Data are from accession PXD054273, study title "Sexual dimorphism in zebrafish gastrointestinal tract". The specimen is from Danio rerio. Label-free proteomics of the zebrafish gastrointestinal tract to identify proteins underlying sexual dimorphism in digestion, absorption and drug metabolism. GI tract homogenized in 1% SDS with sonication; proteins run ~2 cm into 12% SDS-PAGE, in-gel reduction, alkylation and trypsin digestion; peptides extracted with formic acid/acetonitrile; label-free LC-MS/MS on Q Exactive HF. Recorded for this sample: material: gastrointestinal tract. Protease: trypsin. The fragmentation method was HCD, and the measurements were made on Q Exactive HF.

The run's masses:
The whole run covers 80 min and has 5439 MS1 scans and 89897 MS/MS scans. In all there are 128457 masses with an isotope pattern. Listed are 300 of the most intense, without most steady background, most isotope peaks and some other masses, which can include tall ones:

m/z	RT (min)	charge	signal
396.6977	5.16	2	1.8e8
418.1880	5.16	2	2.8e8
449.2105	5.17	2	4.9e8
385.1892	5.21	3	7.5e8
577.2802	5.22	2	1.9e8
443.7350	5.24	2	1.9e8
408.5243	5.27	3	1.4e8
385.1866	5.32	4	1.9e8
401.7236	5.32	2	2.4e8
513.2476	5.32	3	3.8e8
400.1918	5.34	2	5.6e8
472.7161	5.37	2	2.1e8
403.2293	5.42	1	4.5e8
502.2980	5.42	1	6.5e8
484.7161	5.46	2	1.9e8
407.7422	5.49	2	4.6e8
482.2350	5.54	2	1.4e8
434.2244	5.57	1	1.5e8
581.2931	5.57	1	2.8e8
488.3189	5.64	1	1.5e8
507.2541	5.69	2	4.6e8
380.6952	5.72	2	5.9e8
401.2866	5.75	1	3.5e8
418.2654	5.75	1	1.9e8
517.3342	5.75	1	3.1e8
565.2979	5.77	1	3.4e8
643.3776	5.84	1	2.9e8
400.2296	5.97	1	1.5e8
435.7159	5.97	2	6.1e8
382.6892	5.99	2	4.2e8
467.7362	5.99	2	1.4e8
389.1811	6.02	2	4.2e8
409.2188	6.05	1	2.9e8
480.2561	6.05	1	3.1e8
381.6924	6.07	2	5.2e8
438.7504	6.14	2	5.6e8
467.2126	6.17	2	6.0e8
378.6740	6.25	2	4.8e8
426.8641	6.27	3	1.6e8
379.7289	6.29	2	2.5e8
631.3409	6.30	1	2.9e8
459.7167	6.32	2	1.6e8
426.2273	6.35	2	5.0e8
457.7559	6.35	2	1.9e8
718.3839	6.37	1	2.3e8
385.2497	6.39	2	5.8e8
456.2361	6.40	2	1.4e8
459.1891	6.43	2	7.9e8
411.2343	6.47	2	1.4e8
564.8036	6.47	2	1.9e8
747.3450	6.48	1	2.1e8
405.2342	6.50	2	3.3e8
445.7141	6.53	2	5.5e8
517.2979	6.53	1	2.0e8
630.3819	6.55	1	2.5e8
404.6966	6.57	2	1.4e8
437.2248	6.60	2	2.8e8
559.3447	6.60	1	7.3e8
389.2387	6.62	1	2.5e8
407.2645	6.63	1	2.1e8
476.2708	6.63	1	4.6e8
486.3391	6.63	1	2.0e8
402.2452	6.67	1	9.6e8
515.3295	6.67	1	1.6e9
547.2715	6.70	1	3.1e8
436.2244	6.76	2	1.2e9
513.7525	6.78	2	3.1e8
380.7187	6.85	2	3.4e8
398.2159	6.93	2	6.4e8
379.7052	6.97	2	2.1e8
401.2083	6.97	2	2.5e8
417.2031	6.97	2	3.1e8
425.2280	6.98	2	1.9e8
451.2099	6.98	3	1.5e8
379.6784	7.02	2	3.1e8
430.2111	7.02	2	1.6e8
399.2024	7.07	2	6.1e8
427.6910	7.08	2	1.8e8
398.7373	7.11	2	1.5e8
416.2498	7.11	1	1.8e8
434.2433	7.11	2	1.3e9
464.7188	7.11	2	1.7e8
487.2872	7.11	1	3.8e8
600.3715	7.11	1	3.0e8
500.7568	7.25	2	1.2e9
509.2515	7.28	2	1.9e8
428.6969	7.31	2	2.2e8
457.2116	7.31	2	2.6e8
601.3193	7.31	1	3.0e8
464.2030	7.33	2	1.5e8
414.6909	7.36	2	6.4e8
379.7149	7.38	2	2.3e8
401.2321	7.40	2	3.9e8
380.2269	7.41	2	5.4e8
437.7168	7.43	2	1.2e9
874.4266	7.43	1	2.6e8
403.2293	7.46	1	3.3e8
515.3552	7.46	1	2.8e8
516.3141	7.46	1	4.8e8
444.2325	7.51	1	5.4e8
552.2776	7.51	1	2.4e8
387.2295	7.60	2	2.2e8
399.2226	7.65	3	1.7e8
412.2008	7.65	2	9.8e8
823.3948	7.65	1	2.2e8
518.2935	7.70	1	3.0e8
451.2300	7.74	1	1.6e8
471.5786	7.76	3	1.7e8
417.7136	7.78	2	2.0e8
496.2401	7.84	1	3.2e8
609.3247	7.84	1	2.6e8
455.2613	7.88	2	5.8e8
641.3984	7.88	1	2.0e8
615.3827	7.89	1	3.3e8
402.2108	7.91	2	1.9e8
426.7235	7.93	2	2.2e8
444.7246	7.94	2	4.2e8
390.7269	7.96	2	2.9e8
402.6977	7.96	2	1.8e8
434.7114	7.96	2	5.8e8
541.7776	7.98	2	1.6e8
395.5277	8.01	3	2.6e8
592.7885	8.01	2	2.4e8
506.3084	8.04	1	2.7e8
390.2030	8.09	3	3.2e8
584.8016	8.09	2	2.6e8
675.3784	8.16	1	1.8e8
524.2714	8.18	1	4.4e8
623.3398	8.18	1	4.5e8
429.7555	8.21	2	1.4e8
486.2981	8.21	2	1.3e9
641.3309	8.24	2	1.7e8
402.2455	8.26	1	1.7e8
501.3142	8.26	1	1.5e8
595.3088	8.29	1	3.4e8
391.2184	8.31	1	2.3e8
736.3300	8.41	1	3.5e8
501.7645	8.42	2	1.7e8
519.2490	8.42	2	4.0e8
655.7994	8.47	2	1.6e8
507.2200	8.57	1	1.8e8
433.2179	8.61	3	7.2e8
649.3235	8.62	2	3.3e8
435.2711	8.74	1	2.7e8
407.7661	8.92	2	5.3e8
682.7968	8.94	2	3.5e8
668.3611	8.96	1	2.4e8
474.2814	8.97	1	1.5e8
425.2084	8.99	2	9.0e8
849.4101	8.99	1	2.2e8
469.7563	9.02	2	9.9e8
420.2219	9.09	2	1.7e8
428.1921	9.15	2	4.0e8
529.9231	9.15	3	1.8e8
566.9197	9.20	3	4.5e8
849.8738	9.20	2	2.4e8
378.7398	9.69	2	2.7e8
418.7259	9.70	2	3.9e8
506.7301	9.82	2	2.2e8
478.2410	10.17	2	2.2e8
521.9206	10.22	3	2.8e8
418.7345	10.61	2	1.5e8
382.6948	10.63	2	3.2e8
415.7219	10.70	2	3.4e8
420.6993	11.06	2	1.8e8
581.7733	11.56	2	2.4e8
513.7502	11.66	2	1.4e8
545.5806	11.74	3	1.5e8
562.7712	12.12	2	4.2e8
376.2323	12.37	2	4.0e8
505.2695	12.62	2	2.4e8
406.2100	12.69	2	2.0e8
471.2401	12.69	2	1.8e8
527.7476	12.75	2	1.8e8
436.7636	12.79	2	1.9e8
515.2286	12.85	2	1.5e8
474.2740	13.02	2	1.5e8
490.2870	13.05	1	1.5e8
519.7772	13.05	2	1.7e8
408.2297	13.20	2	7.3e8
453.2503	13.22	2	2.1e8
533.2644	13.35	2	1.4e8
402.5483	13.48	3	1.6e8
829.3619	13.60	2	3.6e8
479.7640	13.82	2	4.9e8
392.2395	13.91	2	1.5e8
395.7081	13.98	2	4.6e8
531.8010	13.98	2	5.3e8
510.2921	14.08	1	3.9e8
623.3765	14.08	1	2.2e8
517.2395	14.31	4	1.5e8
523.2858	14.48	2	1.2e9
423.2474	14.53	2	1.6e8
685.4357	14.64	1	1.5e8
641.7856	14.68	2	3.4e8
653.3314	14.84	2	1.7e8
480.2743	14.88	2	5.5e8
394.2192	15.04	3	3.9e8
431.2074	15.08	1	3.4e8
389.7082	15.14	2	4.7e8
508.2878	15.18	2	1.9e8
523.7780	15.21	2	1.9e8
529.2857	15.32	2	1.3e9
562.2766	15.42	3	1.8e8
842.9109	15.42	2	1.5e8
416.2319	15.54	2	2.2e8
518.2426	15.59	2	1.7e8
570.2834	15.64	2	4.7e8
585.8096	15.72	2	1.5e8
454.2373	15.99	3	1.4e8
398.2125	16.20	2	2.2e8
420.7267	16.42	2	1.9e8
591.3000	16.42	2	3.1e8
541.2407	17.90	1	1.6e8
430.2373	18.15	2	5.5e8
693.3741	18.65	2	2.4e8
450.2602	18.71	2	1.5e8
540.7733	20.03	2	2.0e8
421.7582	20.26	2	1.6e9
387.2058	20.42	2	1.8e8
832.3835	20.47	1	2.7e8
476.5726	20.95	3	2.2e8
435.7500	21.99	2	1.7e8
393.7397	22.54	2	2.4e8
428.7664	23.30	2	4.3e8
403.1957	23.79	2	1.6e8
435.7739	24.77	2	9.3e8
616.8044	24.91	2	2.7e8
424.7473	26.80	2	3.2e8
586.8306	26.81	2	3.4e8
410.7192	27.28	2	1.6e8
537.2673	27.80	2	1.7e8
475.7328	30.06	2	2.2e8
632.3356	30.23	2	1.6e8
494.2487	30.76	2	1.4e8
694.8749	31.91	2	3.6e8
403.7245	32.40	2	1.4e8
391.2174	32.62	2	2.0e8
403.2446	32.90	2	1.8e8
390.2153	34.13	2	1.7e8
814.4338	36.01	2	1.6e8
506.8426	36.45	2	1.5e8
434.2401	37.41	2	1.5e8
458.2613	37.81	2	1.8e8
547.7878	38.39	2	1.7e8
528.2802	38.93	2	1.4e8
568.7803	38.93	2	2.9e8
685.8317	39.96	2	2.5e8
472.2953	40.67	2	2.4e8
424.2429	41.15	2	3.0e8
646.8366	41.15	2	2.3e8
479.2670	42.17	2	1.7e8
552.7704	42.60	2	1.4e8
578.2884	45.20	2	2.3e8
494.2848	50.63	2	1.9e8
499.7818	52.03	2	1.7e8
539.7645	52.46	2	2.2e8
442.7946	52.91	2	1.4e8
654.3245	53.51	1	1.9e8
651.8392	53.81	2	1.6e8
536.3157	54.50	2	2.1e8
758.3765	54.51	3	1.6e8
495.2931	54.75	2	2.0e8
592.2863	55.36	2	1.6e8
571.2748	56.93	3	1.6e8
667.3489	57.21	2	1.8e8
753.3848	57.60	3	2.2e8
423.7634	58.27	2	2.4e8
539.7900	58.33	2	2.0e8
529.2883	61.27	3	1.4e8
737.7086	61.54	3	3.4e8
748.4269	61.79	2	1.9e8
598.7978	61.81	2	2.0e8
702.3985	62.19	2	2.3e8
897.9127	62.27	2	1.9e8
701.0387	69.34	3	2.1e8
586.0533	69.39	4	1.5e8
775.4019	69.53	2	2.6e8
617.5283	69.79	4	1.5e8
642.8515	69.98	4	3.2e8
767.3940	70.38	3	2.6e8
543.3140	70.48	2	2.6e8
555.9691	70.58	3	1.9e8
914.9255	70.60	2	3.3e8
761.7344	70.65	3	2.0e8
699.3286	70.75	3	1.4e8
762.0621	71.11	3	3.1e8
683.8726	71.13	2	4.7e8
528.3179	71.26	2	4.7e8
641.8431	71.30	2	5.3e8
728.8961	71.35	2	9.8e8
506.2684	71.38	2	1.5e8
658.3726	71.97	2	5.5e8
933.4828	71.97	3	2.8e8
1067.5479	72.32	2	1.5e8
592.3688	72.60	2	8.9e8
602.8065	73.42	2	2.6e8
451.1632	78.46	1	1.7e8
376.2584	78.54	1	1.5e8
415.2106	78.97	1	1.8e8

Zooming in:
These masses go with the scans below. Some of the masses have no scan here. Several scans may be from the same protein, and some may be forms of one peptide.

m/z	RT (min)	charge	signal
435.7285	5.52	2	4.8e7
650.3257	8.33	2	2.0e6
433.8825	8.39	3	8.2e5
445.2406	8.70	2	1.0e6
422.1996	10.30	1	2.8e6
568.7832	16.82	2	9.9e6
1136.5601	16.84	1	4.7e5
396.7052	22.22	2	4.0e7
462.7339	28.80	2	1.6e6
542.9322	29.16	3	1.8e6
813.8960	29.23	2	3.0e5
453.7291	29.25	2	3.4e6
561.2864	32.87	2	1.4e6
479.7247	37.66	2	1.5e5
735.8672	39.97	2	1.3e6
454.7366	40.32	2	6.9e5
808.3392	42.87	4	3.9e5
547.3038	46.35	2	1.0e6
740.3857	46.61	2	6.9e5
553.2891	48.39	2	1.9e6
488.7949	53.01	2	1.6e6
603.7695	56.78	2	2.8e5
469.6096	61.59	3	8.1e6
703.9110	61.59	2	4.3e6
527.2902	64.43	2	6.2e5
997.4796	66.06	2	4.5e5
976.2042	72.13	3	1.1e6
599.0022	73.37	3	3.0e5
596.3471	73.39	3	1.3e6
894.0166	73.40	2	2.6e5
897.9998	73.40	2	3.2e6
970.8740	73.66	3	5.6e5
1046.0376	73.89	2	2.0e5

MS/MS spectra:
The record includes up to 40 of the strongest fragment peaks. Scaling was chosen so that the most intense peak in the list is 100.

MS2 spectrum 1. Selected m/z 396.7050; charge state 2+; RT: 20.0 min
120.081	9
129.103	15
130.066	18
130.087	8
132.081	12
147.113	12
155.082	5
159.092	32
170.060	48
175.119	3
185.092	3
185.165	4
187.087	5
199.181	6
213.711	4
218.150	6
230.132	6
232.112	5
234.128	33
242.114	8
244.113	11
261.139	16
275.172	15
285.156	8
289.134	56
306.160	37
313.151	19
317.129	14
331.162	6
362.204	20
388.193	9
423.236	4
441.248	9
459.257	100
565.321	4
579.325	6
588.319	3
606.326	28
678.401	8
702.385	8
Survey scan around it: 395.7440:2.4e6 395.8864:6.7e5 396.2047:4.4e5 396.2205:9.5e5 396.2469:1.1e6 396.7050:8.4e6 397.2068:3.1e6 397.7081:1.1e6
Candidate: unassigned

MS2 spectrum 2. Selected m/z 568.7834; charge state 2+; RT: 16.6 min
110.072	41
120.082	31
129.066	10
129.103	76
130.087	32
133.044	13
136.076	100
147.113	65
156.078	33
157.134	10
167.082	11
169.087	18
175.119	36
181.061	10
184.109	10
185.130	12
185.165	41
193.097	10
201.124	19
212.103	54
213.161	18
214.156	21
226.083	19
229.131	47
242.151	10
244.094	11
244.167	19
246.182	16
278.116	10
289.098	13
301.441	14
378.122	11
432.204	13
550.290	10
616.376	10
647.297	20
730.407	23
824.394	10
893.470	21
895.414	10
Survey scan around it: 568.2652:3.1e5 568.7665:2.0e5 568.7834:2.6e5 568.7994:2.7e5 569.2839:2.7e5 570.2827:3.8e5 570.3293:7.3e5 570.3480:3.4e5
Candidate: ENYNEQLVK (secure)
Peak labels: 129.10 (y(1)-H2O); 130.09 (y(1)-NH3); 136.08 (Imm-Y); 147.11 (y(1)); 226.08 (b(2)-H2O); 244.09 (b(2)); 244.17 (y(4)++); 246.18 (y(2)); 616.38 (y(5)); 730.41 (y(6)); 893.47 (y(7))

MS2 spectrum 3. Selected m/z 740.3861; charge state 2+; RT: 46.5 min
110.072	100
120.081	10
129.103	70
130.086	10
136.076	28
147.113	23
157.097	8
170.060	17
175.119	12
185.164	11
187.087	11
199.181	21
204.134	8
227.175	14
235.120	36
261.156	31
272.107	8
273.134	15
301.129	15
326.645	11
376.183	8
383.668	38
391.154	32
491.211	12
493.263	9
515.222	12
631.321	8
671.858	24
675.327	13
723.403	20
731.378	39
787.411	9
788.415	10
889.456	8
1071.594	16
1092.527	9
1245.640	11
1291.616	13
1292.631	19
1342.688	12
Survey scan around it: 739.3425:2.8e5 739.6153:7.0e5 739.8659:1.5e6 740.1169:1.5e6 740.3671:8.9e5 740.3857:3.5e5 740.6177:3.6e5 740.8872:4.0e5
Candidate: unknown

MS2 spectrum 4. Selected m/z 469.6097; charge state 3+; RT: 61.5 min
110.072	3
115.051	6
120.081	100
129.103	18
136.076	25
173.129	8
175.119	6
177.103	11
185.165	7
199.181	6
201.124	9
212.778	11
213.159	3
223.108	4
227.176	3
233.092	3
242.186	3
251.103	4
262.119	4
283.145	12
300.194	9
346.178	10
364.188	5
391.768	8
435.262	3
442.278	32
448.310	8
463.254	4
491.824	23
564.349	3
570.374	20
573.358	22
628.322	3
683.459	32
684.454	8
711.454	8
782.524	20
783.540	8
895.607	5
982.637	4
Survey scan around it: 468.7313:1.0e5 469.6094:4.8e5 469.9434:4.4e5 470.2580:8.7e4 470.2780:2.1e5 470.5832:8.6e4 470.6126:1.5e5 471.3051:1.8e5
Candidate: GGFYSLVIKPGLR (secure)
Peak labels: 115.05 (b(2)); 120.08 (Imm-F); 136.08 (Imm-Y); 173.13 (int. SL-CO); 175.12 (y(1)); 185.17 (int. LV-CO); 201.12 (int. SL); 213.16 (int. LV); 223.11 (int. YS-CO); 233.09 (int. YS-H2O); 242.19 (int. IK); 251.10 (int. YS); 262.12 (b(3)); 300.19 (int. SLV); 346.18 (int. YSL-H2O); 364.19 (int. YSL); 391.77 (y(7)++); 442.28 (y(4)); 448.31 (y(8)++); 463.25 (int. YSLV); 491.82 (y(9)++); 564.35 (y(10)-H2O++); 570.37 (y(5)); 573.36 (y(10)++); 683.46 (y(6)); 782.52 (y(7)); 895.61 (y(8)); 982.64 (y(9))

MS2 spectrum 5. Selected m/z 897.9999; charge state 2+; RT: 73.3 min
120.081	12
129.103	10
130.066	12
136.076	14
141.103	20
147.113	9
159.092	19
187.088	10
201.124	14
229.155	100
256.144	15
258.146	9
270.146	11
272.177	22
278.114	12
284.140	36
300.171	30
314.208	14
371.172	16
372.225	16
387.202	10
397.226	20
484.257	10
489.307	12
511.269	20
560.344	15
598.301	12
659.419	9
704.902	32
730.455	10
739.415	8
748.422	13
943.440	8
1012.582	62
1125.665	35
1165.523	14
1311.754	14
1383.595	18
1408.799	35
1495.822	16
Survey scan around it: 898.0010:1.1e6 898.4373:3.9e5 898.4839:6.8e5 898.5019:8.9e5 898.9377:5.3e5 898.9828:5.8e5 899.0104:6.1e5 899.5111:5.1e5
Candidate: LWSPWLNPAAVATLQK (secure)
Peak labels: 129.10 (y(1)-H2O); 147.11 (y(1)); 159.09 (Imm-W); 256.14 (int. PW-CO); 258.15 (y(2)-NH3); 272.18 (a(2)); 284.14 (int. PW); 300.17 (b(2)); 371.17 (int. WSP); 387.20 (b(3)); 397.23 (int. PWL); 484.26 (b(4)); 489.31 (y(4)); 511.27 (int. PWLN); 560.34 (y(5)); 659.42 (y(6)); 704.90 (y(13)++); 730.46 (y(7)); 739.42 (y(14)-H2O++); 748.42 (y(14)++); 1012.58 (y(10)); 1125.67 (y(11)); 1311.75 (y(12)); 1408.80 (y(13)); 1495.82 (y(14))
Probably mixed in: SLLVSMGMEDVFDPQK/2 at m/z 898.44, with 201.12 (b(2)); 314.21 (b(3)); 372.23 (y(3)); 1165.52 (y(10)); 1383.60 (y(12))

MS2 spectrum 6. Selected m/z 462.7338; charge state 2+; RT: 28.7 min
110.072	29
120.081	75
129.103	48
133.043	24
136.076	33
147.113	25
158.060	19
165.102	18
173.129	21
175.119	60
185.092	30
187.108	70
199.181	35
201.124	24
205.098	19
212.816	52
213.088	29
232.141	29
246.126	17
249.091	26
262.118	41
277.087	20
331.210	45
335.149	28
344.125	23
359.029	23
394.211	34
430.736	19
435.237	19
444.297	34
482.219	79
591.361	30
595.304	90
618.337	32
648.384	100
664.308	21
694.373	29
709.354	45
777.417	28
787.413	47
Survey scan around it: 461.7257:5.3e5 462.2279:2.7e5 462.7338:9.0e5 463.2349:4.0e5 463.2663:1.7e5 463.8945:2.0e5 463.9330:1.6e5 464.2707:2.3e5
Candidate: M[Oxidation]EGFLVGR (secure)
Peak labels: 120.08 (Imm-F); 175.12 (y(1)); 213.09 (b(2)-CH4SO); 232.14 (y(2)); 249.09 (a(2)); 277.09 (b(2)); 331.21 (y(3)); 430.74 (prec-CH4SO++); 444.30 (y(4)); 591.36 (y(5)); 648.38 (y(6)); 777.42 (y(7))

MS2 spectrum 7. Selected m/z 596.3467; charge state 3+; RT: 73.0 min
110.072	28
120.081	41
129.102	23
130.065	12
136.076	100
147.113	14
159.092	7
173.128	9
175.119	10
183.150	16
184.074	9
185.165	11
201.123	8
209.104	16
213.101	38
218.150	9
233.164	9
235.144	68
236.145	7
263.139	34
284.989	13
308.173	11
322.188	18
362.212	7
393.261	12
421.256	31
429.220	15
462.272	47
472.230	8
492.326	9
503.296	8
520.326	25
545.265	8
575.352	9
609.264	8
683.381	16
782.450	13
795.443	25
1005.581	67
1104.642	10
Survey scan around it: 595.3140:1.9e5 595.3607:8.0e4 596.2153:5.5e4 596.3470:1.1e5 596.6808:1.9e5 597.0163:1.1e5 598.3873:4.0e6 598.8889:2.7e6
Candidate: VYVIAHVPIGYLPFAK (secure)
Peak labels: 110.07 (Imm-H); 120.08 (Imm-F); 129.10 (y(1)-H2O); 136.08 (Imm-Y); 147.11 (y(1)); 201.12 (y(2)-NH3); 209.10 (int. AH); 218.15 (y(2)); 235.14 (a(2)); 263.14 (b(2)); 308.17 (int. AHV); 322.19 (int. IAH); 362.21 (b(3)); 421.26 (int. VIAH); 462.27 (y(4)); 503.30 (y(9)++); 575.35 (y(5)); 683.38 (b(6)); 782.45 (b(7)); 795.44 (y(7)); 1005.58 (y(9)); 1104.64 (y(10))

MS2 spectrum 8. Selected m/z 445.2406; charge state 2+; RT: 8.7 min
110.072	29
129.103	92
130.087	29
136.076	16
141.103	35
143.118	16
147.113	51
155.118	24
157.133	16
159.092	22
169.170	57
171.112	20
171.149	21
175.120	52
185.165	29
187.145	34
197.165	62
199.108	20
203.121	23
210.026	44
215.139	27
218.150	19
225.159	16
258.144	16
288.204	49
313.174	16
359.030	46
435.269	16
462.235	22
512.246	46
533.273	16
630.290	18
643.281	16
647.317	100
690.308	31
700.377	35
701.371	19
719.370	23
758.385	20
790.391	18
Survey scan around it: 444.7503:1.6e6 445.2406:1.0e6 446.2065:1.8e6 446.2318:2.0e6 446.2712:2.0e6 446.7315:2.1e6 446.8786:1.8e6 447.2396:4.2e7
Candidate: VANTLESR (favoured)
Peak labels: 143.12 (a(2)); 171.11 (b(2)); 175.12 (y(1)); 701.37 (y(6)-H2O); 719.37 (y(6)); 790.39 (y(7))

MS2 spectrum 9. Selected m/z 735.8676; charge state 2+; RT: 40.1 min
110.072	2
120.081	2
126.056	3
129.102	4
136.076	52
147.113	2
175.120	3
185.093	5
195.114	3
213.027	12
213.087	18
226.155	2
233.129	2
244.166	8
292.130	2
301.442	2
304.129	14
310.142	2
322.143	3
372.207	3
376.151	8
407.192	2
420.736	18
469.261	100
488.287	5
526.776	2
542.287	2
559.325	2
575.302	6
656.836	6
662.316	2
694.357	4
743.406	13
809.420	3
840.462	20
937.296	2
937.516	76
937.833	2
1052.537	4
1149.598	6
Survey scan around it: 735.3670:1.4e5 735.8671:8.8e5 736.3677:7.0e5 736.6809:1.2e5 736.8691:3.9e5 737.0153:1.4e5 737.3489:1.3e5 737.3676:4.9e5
Candidate: GTYPDPPPSAPFPK (secure)
Peak labels: 120.08 (Imm-F); 129.10 (y(1)-H2O); 136.08 (Imm-Y); 147.11 (y(1)); 185.09 (int. PS); 195.11 (int. PP); 213.09 (int. PD); 226.16 (y(2)-H2O); 244.17 (y(2)); 304.13 (b(3)-H2O); 310.14 (int. PDP); 322.14 (b(3)); 372.21 (y(7)++); 376.15 (int. YPD); 407.19 (int. PDPP); 420.74 (y(8)++); 469.26 (y(9)++); 488.29 (y(4)); 526.78 (y(10)++); 559.33 (y(5)); 575.30 (y(11)++); 656.84 (y(12)++); 743.41 (y(7)); 840.46 (y(8)); 937.52 (y(9)); 1052.54 (y(10)); 1149.60 (y(11))

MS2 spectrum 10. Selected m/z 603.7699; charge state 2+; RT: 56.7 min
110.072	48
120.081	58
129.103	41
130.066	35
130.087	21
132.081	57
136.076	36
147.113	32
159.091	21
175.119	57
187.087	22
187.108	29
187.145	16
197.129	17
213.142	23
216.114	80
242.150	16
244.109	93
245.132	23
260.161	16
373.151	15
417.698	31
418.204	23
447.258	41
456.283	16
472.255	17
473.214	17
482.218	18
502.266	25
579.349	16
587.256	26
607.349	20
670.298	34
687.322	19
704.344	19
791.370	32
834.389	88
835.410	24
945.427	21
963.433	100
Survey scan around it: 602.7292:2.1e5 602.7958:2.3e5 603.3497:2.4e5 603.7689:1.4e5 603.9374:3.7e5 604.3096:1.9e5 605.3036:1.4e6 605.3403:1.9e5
Candidate: none found

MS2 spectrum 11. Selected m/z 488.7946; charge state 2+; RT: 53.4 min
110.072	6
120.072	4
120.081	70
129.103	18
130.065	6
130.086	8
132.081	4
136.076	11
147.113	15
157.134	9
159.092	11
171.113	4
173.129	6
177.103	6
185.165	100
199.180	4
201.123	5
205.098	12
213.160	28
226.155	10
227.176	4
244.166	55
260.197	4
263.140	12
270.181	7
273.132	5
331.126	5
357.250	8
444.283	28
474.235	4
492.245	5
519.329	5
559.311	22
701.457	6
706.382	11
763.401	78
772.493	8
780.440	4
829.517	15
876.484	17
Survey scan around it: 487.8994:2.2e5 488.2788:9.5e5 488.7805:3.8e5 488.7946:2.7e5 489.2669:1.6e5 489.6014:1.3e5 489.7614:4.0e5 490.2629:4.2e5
Candidate: FGASLQILK (secure)
Peak labels: 120.08 (Imm-F); 129.10 (y(1)-H2O); 130.09 (y(1)-NH3); 147.11 (y(1)); 177.10 (a(2)); 205.10 (b(2)); 260.20 (y(2)); 701.46 (y(6)); 772.49 (y(7)); 829.52 (y(8))

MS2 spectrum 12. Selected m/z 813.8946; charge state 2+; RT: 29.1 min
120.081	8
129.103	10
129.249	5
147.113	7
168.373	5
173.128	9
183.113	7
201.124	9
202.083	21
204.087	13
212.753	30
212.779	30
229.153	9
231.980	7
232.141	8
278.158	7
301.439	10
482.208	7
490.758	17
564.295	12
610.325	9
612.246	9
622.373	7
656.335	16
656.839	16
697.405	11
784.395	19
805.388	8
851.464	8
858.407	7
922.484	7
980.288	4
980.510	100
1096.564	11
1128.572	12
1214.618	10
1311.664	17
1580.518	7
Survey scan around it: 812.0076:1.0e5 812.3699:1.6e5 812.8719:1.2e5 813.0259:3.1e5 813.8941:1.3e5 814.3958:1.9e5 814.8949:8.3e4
Candidate: SNNPSFPVGC[Carbamidomethyl]HVVGR (secure)
Peak labels: 120.08 (Imm-F); 202.08 (b(2)); 232.14 (y(2)); 490.76 (y(9)++); 564.30 (y(10)++); 656.34 (y(12)++); 656.84 (y(12)++ iso1); 784.40 (y(7)); 805.39 (prec-NH3++); 980.51 (y(9)); 1214.62 (y(11)); 1311.66 (y(12))

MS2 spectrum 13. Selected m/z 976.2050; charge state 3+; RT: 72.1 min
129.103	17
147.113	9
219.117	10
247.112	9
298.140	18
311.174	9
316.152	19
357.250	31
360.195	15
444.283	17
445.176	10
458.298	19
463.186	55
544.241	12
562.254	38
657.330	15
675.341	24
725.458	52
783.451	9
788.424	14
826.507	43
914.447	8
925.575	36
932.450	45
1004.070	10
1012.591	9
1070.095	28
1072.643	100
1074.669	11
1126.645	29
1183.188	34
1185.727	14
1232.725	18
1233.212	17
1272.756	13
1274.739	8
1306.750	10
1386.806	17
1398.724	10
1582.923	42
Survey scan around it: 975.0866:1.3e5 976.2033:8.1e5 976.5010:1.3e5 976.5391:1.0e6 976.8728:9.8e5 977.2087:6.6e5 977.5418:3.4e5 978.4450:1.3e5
Candidate: DSIM[Oxidation]VLLDQQGKPVNSIFVTPAVTPIK (secure)
Peak labels: 129.10 (y(1)-H2O); 147.11 (y(1)); 219.12 (int. M[Oxidation]V-CO); 247.11 (int. M[Oxidation]V); 298.14 (b(3)-H2O); 311.17 (int. PVN); 316.15 (b(3)); 357.25 (y(3)); 360.20 (int. IM[Oxidation]V); 445.18 (b(4)-H2O); 458.30 (y(4)); 463.19 (b(4)); 544.24 (b(5)-H2O); 562.25 (b(5)); 657.33 (b(6)-H2O); 675.34 (b(6)); 725.46 (y(7)); 783.45 (y(15)-NH3++); 788.42 (b(7)); 826.51 (y(8)); 925.58 (y(9)); 1004.07 (y(19)-NH3++); 1012.59 (y(19)++); 1070.10 (y(20)++); 1072.64 (y(10)); 1126.65 (y(21)++); 1183.19 (y(22)++); 1185.73 (y(11)); 1232.73 (y(23)++); 1272.76 (y(12)); 1386.81 (y(13)); 1582.92 (y(15))

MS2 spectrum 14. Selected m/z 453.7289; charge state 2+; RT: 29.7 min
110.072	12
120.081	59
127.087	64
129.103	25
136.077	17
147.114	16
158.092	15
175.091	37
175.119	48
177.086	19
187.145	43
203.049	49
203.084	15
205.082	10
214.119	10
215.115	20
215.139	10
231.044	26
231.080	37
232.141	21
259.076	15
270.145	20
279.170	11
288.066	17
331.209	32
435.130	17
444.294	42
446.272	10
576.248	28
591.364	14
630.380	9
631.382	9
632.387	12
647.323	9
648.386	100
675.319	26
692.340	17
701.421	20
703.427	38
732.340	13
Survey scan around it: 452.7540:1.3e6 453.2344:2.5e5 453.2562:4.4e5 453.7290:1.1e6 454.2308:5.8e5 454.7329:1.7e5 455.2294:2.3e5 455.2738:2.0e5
Against scan 6, the neutral mass is about 18.01 Da lighter. Recurring here: scan 6's y(1), y(2), y(3), y(4), y(5) and y(6). Moved by the same mass: that scan's b(2) to 259.08.
Candidate: M[Oxidation]E[Dehydrated]GFLVGR (probable)
Peak labels: 120.08 (Imm-F); 158.09 (y(1)-NH3); 175.12 (y(1)); 215.12 (y(2)-NH3); 231.08 (a(2)); 232.14 (y(2)); 259.08 (b(2)); 331.21 (y(3)); 444.29 (y(4)); 576.25 (b(5)); 591.36 (y(5)); 647.32 (a(6)); 648.39 (y(6)); 675.32 (b(6)); 732.34 (b(7))

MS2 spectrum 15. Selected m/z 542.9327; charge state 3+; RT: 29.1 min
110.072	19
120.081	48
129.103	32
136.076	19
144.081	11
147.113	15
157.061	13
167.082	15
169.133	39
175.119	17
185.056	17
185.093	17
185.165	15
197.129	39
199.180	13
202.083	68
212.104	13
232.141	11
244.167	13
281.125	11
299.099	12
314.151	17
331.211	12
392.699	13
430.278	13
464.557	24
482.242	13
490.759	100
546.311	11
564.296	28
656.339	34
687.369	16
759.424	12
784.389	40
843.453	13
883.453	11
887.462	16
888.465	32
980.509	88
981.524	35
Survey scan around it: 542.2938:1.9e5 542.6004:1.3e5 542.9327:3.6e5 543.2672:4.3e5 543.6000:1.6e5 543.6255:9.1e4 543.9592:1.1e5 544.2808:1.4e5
The same neutral mass as scan 12, at another charge and at about the same time. Shared peaks include scan 12's b(2), y(2), y(7), y(9), y(9)++, y(10)++ and y(12)++.
Candidate: SNNPSFPVGC[Carbamidomethyl]HVVGR (secure)
Peak labels: 110.07 (Imm-H); 120.08 (Imm-F); 167.08 (int. PS-H2O); 169.13 (int. PV-CO); 175.12 (y(1)); 185.06 (b(2)-NH3); 185.09 (int. PS); 197.13 (int. PV); 202.08 (b(2)); 212.10 (int. NP); 232.14 (y(2)); 299.10 (b(3)-NH3); 331.21 (y(3)); 392.70 (y(7)++); 430.28 (y(4)); 482.24 (y(9)-NH3++); 490.76 (y(9)++); 564.30 (y(10)++); 656.34 (y(12)++); 784.39 (y(7)); 883.45 (y(8)); 980.51 (y(9))

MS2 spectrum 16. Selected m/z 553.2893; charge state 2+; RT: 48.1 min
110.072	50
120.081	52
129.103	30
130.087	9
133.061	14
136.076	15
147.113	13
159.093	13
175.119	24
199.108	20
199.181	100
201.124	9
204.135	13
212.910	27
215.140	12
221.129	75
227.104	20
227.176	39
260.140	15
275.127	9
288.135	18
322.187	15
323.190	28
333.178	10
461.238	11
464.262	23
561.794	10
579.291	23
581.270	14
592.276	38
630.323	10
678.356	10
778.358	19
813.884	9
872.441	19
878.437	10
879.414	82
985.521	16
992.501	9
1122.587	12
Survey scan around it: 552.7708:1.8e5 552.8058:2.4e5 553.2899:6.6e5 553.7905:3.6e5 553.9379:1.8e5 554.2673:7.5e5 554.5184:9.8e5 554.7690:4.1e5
Candidate: LLTWMQEGK (secure)
Peak labels: 129.10 (y(1)-H2O); 130.09 (y(1)-NH3); 147.11 (y(1)); 159.09 (Imm-W); 199.18 (a(2)); 204.14 (y(2)); 227.18 (b(2)); 333.18 (y(3)); 461.24 (y(4)); 592.28 (y(5)); 778.36 (y(6)); 879.41 (y(7)); 992.50 (y(8))
Probably mixed in: TFPELDDHHHLGHVDAAFR/4 at m/z 554.27, with 175.12 (y(1)); 322.19 (y(2)); 464.26 (y(4)); 579.29 (y(5)); 678.36 (y(6)); 872.44 (y(8)); 985.52 (y(9)); 1122.59 (y(10))

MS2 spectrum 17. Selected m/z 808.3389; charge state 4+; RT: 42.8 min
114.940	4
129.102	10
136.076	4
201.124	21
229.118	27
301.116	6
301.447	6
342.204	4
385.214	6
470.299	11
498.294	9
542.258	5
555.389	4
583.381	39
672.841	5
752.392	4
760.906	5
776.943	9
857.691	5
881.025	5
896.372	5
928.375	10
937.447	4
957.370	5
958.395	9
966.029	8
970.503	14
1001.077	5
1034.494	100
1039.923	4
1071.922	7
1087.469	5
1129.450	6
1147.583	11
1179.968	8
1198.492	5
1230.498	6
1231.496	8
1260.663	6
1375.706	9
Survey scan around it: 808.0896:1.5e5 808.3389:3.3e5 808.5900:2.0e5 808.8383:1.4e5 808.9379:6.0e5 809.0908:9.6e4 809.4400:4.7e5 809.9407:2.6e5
Candidate: VEIGGDAQTTDGTEPSHM[Oxidation]HYEDDENYFR isolated at M+1 (favoured); VEIGGDAQTTDGTEP[Oxidation]SHMHYEDDENYFR isolated at M+1 (outside chance)
Peak labels (best match): 136.08 (Imm-Y); 201.12 (a(2)); 229.12 (b(2)); 301.12 (int. GGDA); 342.20 (b(3)); 896.37 (y(14)-CH4SO++); 928.38 (y(14)++); 958.40 (y(7)); 1001.08 (y(26)+++); 1071.92 (y(17)++); 1087.47 (b(11)); 1129.45 (y(18)++); 1179.97 (y(19)++); 1198.49 (y(20)-CH4SO++); 1230.50 (y(20)++)

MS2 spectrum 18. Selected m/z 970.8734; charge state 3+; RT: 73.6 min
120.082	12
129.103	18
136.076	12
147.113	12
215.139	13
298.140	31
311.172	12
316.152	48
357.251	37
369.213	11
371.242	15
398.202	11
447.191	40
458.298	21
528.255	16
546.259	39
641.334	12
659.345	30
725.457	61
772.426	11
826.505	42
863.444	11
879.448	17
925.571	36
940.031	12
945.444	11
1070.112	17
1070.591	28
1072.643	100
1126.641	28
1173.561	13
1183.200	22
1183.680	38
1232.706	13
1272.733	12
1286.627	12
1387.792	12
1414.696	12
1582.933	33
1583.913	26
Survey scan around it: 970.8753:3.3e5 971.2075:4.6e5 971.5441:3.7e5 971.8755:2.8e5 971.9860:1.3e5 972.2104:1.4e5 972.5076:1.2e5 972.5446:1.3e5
Compared with scan 13, the neutral mass is about 15.99 Da lighter. Recurring here: scan 13's y(7), y(8), y(9), y(10), y(15), y(20)++, y(21)++ and y(23)++. Moved by the same mass: that scan's b(4) to 447.19, b(5) to 546.26, b(6) to 659.35, b(7) to 772.43.
Candidate: DSIMVLLDQQGKPVNSIFVTPAVTPIK (secure)
Peak labels: 120.08 (Imm-F); 129.10 (y(1)-H2O); 147.11 (y(1)); 298.14 (b(3)-H2O); 311.17 (int. PVN); 316.15 (b(3)); 357.25 (y(3)); 369.21 (int. VTPA); 398.20 (int. PVNS); 447.19 (b(4)); 458.30 (y(4)); 528.26 (b(5)-H2O); 546.26 (b(5)); 641.33 (b(6)-H2O); 659.35 (b(6)); 725.46 (y(7)); 772.43 (b(7)); 826.51 (y(8)); 863.44 (b(16)++); 925.57 (y(9)); 940.03 (y(18)-NH3++); 1070.11 (y(20)++); 1072.64 (y(10)); 1126.64 (y(21)++); 1232.71 (y(23)++); 1582.93 (y(15))

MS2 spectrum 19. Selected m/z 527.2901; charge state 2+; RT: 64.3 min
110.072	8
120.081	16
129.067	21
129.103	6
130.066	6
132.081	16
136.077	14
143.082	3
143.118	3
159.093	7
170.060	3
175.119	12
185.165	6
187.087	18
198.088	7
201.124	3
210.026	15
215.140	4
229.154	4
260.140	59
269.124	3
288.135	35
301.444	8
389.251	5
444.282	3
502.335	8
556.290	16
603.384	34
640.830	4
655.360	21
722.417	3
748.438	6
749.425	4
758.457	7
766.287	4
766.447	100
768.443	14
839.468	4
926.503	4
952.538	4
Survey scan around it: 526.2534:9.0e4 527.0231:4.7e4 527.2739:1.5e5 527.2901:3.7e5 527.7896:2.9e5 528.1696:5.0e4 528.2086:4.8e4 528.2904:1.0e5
Candidate: TWYTLTLR (secure)
Peak labels: 136.08 (Imm-Y); 159.09 (Imm-W); 175.12 (y(1)); 215.14 (int. TL); 260.14 (a(2)); 288.14 (b(2)); 389.25 (y(3)); 502.34 (y(4)); 603.38 (y(5)); 748.44 (y(6)-H2O); 749.43 (y(6)-NH3); 766.45 (y(6))

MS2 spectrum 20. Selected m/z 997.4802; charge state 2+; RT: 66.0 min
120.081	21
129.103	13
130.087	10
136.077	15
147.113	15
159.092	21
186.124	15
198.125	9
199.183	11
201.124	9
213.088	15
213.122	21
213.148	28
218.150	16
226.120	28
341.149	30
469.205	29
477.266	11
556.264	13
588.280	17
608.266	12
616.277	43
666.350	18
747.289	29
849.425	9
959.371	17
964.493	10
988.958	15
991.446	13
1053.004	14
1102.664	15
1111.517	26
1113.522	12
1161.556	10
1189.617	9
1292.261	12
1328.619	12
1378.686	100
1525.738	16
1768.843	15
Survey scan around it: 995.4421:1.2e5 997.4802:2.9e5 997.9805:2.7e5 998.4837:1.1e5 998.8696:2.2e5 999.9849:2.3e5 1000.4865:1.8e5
Candidate: PQDQFPTSENAIYDAVAK (probable)
Peak labels: 120.08 (Imm-F); 129.10 (y(1)-H2O); 130.09 (y(1)-NH3); 136.08 (Imm-Y); 147.11 (y(1)); 198.13 (a(2)); 201.12 (y(2)-NH3); 218.15 (y(2)); 226.12 (b(2)); 341.15 (b(3)); 469.21 (b(4)); 588.28 (a(5)); 616.28 (b(5)); 666.35 (y(6)); 988.96 (prec-NH3++); 1328.62 (b(12)); 1378.69 (y(13)); 1525.74 (y(14)); 1768.84 (y(16))

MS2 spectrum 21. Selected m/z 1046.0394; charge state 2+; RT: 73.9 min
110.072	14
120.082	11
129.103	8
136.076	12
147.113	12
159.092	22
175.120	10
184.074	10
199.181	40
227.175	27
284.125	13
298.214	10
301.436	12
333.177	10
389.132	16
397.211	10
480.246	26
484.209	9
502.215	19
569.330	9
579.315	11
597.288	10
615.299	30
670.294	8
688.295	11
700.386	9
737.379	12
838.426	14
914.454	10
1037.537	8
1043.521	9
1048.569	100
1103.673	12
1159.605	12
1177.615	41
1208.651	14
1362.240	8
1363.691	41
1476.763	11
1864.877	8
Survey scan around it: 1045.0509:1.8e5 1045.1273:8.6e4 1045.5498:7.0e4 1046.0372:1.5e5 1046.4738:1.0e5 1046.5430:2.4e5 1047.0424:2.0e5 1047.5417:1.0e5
Candidate: IIASDDLWEPITSAVFADK (secure)
Peak labels: 120.08 (Imm-F); 129.10 (y(1)-H2O); 147.11 (y(1)); 159.09 (Imm-W); 199.18 (a(2)); 227.18 (b(2)); 298.21 (b(3)); 333.18 (y(3)); 389.13 (int. ASDD); 480.25 (y(4)); 569.33 (int. PITSAV); 579.32 (y(5)); 597.29 (b(6)-H2O); 615.30 (b(6)); 737.38 (y(7)); 838.43 (y(8)); 914.45 (b(8)); 1037.54 (prec-NH3++); 1043.52 (b(9)); 1048.57 (y(10)); 1159.61 (y(11)-H2O); 1177.62 (y(11)); 1363.69 (y(12)); 1476.76 (y(13)); 1864.88 (y(17))

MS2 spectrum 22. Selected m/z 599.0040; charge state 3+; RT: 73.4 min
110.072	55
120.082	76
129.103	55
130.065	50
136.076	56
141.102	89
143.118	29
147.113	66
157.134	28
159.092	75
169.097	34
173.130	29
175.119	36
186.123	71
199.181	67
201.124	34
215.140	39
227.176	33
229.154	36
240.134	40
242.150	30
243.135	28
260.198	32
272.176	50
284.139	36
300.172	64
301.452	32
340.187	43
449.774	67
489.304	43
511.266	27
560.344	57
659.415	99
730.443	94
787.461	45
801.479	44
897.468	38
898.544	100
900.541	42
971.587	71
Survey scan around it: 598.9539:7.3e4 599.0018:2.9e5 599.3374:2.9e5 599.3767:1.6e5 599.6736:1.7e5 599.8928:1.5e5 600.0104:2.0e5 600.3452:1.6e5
Same neutral mass as scan 5, in a different charge state and at about the same time. Recurring here: scan 5's b(2), y(1), y(4), y(5), y(6) and y(7).
Candidate: LWSPWLNPAAVATLQK (probable)
Peak labels: 129.10 (y(1)-H2O); 147.11 (y(1)); 159.09 (Imm-W); 240.13 (int. PAA); 242.15 (int. AAV); 272.18 (a(2)); 300.17 (b(2)); 449.77 (y(9)++); 489.30 (y(4)); 511.27 (int. PWLN); 560.34 (y(5)); 659.42 (y(6)); 730.44 (y(7)); 801.48 (y(8)); 897.47 (b(7)); 898.54 (y(9))

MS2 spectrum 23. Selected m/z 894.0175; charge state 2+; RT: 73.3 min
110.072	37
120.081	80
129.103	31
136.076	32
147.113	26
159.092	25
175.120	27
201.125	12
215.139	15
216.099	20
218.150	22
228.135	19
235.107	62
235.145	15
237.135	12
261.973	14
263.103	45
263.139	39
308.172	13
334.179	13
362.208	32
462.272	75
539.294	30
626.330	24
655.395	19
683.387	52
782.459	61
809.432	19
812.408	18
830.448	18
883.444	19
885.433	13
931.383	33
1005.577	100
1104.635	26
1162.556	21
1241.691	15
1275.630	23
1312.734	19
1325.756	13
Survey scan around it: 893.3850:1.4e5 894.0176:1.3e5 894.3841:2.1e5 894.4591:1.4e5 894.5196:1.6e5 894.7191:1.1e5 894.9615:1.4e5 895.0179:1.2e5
Same neutral mass as scan 7, at another charge and at about the same time. Shared peaks include scan 7's b(3), b(6), b(7), y(1), y(2), y(4), y(9) and y(10).
Candidate: VYVIAHVPIGYLPFAK (secure)
Peak labels: 110.07 (Imm-H); 120.08 (Imm-F); 129.10 (y(1)-H2O); 136.08 (Imm-Y); 147.11 (y(1)); 201.13 (y(2)-NH3); 218.15 (y(2)); 235.15 (a(2)); 237.14 (int. HV); 263.14 (b(2)); 308.17 (int. AHV); 334.18 (int. IGY); 362.21 (b(3)); 462.27 (y(4)); 655.40 (a(6)); 683.39 (b(6)); 782.46 (b(7)); 1005.58 (y(9)); 1104.64 (y(10)); 1241.69 (y(11)); 1312.73 (y(12)); 1325.76 (b(12))

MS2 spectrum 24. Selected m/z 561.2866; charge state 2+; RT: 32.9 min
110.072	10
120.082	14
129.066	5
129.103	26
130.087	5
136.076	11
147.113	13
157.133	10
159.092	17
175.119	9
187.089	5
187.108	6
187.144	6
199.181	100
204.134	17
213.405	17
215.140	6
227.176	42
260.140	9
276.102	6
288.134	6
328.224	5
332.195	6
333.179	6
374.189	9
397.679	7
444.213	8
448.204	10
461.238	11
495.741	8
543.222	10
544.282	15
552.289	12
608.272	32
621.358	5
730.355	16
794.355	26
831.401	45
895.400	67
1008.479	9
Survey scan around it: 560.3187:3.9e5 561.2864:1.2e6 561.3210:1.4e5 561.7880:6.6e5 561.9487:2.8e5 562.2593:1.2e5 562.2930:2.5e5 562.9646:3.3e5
Against scan 16, this peptide measures about 15.99 Da heavier. Recurring here: scan 16's b(2), y(1), y(2), y(3) and y(4). Moved by the same mass: scan 16's y(5) to 608.27, y(6) to 794.36, y(7) to 895.40, y(8) to 1008.48.
Candidate: LLTWM[Oxidation]QEGK (secure)
Peak labels: 129.10 (y(1)-H2O); 130.09 (y(1)-NH3); 147.11 (y(1)); 159.09 (Imm-W); 187.11 (y(2)-NH3); 187.14 (int. LT-CO); 199.18 (a(2)); 204.13 (y(2)); 215.14 (int. LT); 227.18 (b(2)); 260.14 (int. TW-CO); 276.10 (int. M[Oxidation]Q); 288.13 (int. TW); 328.22 (b(3)); 333.18 (y(3)); 397.68 (y(6)++); 444.21 (y(4)-NH3); 448.20 (y(7)++); 461.24 (y(4)); 495.74 (y(8)-H2O++); 552.29 (prec-H2O++); 608.27 (y(5)); 730.36 (y(6)-CH4SO); 794.36 (y(6)); 831.40 (y(7)-CH4SO); 895.40 (y(7)); 1008.48 (y(8))

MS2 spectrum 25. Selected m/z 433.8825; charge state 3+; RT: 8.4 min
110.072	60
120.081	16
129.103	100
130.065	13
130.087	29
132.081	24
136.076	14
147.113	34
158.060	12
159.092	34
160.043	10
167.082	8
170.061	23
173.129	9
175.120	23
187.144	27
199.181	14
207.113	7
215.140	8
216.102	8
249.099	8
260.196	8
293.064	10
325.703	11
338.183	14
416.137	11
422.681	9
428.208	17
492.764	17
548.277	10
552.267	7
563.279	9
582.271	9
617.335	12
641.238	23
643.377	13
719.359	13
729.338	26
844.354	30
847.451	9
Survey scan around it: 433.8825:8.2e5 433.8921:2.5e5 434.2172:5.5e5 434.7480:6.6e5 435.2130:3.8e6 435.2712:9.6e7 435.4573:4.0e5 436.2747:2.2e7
Candidate: WEHKNEESLK (secure)
Peak labels: 110.07 (Imm-H); 129.10 (y(1)-H2O); 130.09 (y(1)-NH3); 147.11 (y(1)); 159.09 (Imm-W); 260.20 (y(2)); 428.21 (prec-NH3+++); 492.76 (y(8)++); 548.28 (y(9)-H2O++); 563.28 (b(4)-H2O); 719.36 (y(6)); 847.45 (y(7))

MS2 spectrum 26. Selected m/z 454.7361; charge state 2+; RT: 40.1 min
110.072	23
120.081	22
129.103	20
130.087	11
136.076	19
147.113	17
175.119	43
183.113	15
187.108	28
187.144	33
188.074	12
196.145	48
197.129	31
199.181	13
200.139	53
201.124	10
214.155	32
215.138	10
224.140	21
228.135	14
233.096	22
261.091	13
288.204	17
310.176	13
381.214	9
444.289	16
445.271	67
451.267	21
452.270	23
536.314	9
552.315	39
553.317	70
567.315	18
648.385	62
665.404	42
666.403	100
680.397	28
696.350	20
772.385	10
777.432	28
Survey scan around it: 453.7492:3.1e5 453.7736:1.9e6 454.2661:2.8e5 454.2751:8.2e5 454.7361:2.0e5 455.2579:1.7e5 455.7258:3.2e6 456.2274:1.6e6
Relative to scan 6, the neutral mass is about 16.00 Da lighter. Recurring here: that scan's y(1), y(6) and y(7). Moved by the same mass: that scan's b(2) to 261.09.
Candidate: MEGFLVGR (secure)
Peak labels: 120.08 (Imm-F); 175.12 (y(1)); 233.10 (a(2)); 261.09 (b(2)); 648.39 (y(6)); 777.43 (y(7))

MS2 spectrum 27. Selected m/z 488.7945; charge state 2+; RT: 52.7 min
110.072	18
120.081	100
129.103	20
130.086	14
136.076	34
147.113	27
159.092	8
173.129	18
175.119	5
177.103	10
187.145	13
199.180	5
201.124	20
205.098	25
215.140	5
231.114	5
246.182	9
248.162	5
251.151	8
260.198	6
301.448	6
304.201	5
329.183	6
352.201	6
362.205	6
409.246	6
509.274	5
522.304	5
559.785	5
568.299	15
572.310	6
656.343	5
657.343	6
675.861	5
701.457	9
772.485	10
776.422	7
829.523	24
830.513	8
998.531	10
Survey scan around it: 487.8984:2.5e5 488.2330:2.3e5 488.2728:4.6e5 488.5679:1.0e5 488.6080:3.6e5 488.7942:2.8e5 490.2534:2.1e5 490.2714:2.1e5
The same precursor as scan 11. Shared peaks include that scan's b(2), y(1), y(2), y(6), y(7) and y(8).
Candidate: FGASLQILK (secure)
Peak labels: 120.08 (Imm-F); 129.10 (y(1)-H2O); 130.09 (y(1)-NH3); 147.11 (y(1)); 173.13 (int. SL-CO); 177.10 (a(2)); 201.12 (int. SL); 205.10 (b(2)); 260.20 (y(2)); 329.18 (int. SLQ); 701.46 (y(6)); 772.49 (y(7)); 829.52 (y(8))
Probably mixed in: LTLHGLQQYYVK/3 at m/z 488.27, with 215.14 (b(2)); 246.18 (y(2)); 409.25 (y(3)); 522.30 (b(5)); 572.31 (y(4)); 998.53 (y(8))

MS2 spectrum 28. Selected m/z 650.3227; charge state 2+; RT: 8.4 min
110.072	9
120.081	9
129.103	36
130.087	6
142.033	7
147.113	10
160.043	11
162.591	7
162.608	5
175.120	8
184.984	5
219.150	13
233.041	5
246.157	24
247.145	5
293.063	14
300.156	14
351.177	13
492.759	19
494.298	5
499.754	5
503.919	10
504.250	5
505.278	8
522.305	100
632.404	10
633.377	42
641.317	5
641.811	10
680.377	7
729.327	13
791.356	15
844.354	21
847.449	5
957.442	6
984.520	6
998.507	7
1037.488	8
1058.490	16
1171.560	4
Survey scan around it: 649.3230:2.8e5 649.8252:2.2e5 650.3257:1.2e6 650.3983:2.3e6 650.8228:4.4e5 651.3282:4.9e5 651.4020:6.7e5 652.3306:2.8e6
Same neutral mass as scan 25, in a different charge state and at about the same time. Shared peaks include scan 25's y(1), y(7) and y(8)++.
Candidate: WEHKNEESLK (probable)
Peak labels: 110.07 (Imm-H); 129.10 (y(1)-H2O); 130.09 (y(1)-NH3); 147.11 (y(1)); 351.18 (y(6)-H2O++); 492.76 (y(8)++); 641.32 (prec-H2O++); 641.81 (prec-NH3++); 847.45 (y(7)); 984.52 (y(8))

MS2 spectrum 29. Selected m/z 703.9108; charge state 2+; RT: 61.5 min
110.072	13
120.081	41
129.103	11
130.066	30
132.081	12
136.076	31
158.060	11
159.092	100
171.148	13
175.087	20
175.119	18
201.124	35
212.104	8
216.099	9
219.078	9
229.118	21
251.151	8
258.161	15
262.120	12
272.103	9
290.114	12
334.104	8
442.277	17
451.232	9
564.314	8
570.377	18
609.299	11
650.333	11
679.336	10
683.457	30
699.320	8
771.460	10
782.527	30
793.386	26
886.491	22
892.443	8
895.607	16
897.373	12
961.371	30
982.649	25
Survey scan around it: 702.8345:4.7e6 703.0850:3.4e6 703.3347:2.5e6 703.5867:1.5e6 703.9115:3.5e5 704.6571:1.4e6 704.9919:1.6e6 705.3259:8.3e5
The same neutral mass as scan 4, in a different charge state and at about the same time. Recurring here: that scan's b(3), y(1), y(4), y(5), y(6), y(7), y(8) and y(9).
Candidate: GGFYSLVIKPGLR (secure)
Peak labels: 120.08 (Imm-F); 136.08 (Imm-Y); 175.12 (y(1)); 262.12 (b(3)); 442.28 (y(4)); 570.38 (y(5)); 683.46 (y(6)); 782.53 (y(7)); 895.61 (y(8)); 982.65 (y(9))

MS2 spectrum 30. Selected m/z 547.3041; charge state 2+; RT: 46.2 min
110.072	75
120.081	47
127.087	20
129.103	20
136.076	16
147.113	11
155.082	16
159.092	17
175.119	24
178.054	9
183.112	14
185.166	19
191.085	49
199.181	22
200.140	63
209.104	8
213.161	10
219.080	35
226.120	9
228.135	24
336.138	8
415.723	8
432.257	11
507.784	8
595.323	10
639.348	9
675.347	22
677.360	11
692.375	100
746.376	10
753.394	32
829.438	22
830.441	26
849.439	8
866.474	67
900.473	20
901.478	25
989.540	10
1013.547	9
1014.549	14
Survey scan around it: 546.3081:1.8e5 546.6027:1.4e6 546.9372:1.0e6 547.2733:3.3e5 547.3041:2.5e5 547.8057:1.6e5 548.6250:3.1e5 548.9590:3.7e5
Candidate: NIINSYITR (favoured)
Peak labels: 136.08 (Imm-Y); 175.12 (y(1)); 200.14 (a(2)); 228.14 (b(2)); 639.35 (y(5)); 753.39 (y(6)); 866.47 (y(7)); 901.48 (b(8)-H2O)
Probably mixed in: M[Oxidation]AAGFMLAHPYGVTR/3 at m/z 546.60, with 219.08 (b(2)); 432.26 (y(4)); 595.32 (y(5)); 692.38 (y(6)); 829.44 (y(7)); 900.47 (y(8))

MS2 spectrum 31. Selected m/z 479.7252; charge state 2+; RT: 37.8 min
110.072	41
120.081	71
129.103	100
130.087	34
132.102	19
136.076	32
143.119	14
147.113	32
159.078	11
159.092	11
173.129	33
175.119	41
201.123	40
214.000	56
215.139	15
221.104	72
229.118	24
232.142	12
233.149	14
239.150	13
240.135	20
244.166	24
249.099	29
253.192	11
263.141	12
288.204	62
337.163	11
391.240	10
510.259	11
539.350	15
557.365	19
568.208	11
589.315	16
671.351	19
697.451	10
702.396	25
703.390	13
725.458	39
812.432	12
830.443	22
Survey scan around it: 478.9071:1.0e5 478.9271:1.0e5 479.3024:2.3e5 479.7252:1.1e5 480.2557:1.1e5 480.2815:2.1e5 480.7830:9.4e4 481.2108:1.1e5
Candidate: [Gln->pyro-Glu]-QHFDGFPK (secure)
Peak labels: 110.07 (Imm-H); 120.08 (Imm-F); 129.10 (y(1)-H2O); 130.09 (y(1)-NH3); 147.11 (y(1)); 221.10 (a(2)); 244.17 (y(2)); 249.10 (b(2))

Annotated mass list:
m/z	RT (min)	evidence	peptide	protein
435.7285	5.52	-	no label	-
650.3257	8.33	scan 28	WEHKNEESLK	ptgr1.1
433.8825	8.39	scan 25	WEHKNEESLK	ptgr1.1
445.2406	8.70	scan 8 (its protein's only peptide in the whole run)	VANTLESR (uncertain)	atp6v1e1b, if the peptide is right (rests on one peptide)
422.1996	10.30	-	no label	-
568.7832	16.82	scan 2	ENYNEQLVK	smpdl3a
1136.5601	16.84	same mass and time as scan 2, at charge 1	ENYNEQLVK	smpdl3a
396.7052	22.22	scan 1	no label	-
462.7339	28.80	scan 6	M[Oxidation]EGFLVGR	ptgr1.1
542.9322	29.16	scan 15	SNNPSFPVGC[Carbamidomethyl]HVVGR	ptgr1.1
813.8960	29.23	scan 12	SNNPSFPVGC[Carbamidomethyl]HVVGR	ptgr1.1
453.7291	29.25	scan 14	M[Oxidation]E[Dehydrated]GFLVGR	ptgr1.1
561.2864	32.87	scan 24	LLTWM[Oxidation]QEGK	ptgr1.1
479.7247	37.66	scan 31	[Gln->pyro-Glu]-QHFDGFPK	ptgr1.1
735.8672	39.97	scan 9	GTYPDPPPSAPFPK	galcb
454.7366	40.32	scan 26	MEGFLVGR	ptgr1.1
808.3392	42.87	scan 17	VEIGGDAQTTDGTEPSHM[Oxidation]HYEDDENYFR isolated at M+1 (site uncertain)	galcb
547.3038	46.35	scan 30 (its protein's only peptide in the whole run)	NIINSYITR (uncertain)	itpka, if the peptide is right (rests on one peptide)
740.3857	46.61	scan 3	no label	-
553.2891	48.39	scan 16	LLTWMQEGK	ptgr1.1
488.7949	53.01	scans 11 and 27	FGASLQILK	galcb
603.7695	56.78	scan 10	no label	-
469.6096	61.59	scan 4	GGFYSLVIKPGLR	smpdl3a
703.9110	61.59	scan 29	GGFYSLVIKPGLR	smpdl3a
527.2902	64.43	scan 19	TWYTLTLR	galcb
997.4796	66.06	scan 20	PQDQFPTSENAIYDAVAK	smpdl3a
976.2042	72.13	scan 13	DSIM[Oxidation]VLLDQQGKPVNSIFVTPAVTPIK	smpdl3a
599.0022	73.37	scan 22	LWSPWLNPAAVATLQK	smpdl3a
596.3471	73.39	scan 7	VYVIAHVPIGYLPFAK	smpdl3a
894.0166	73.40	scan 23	VYVIAHVPIGYLPFAK	smpdl3a
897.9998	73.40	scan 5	LWSPWLNPAAVATLQK	smpdl3a
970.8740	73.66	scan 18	DSIMVLLDQQGKPVNSIFVTPAVTPIK	smpdl3a
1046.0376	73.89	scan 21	IIASDDLWEPITSAVFADK	galcb

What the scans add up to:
- Scans 2, 4, 5, 7, 13, 18, 20, 22, 23 and 29: 6 peptides of Acid sphingomyelinase-like phosphodiesterase (smpdl3a, A0A8M2BHJ3). These scans cover residues 152-198, 241-256, 263-271 and 291-317 of its 444 residues.
- Scans 6, 12, 14, 15, 16, 24, 25, 26, 28 and 31: 5 peptides of Prostaglandin reductase 1 (ptgr1.1, Q5PRB9). These scans cover residues 11-18, 75-89, 268-285 and 287-295 of its 329 residues.
- Scans 9, 11, 17, 19, 21 and 27: 5 peptides of Galactocerebrosidase (galcb, Q7ZUD5). These scans cover residues 73-109, 205-223, 456-469 and 608-615 of its 664 residues.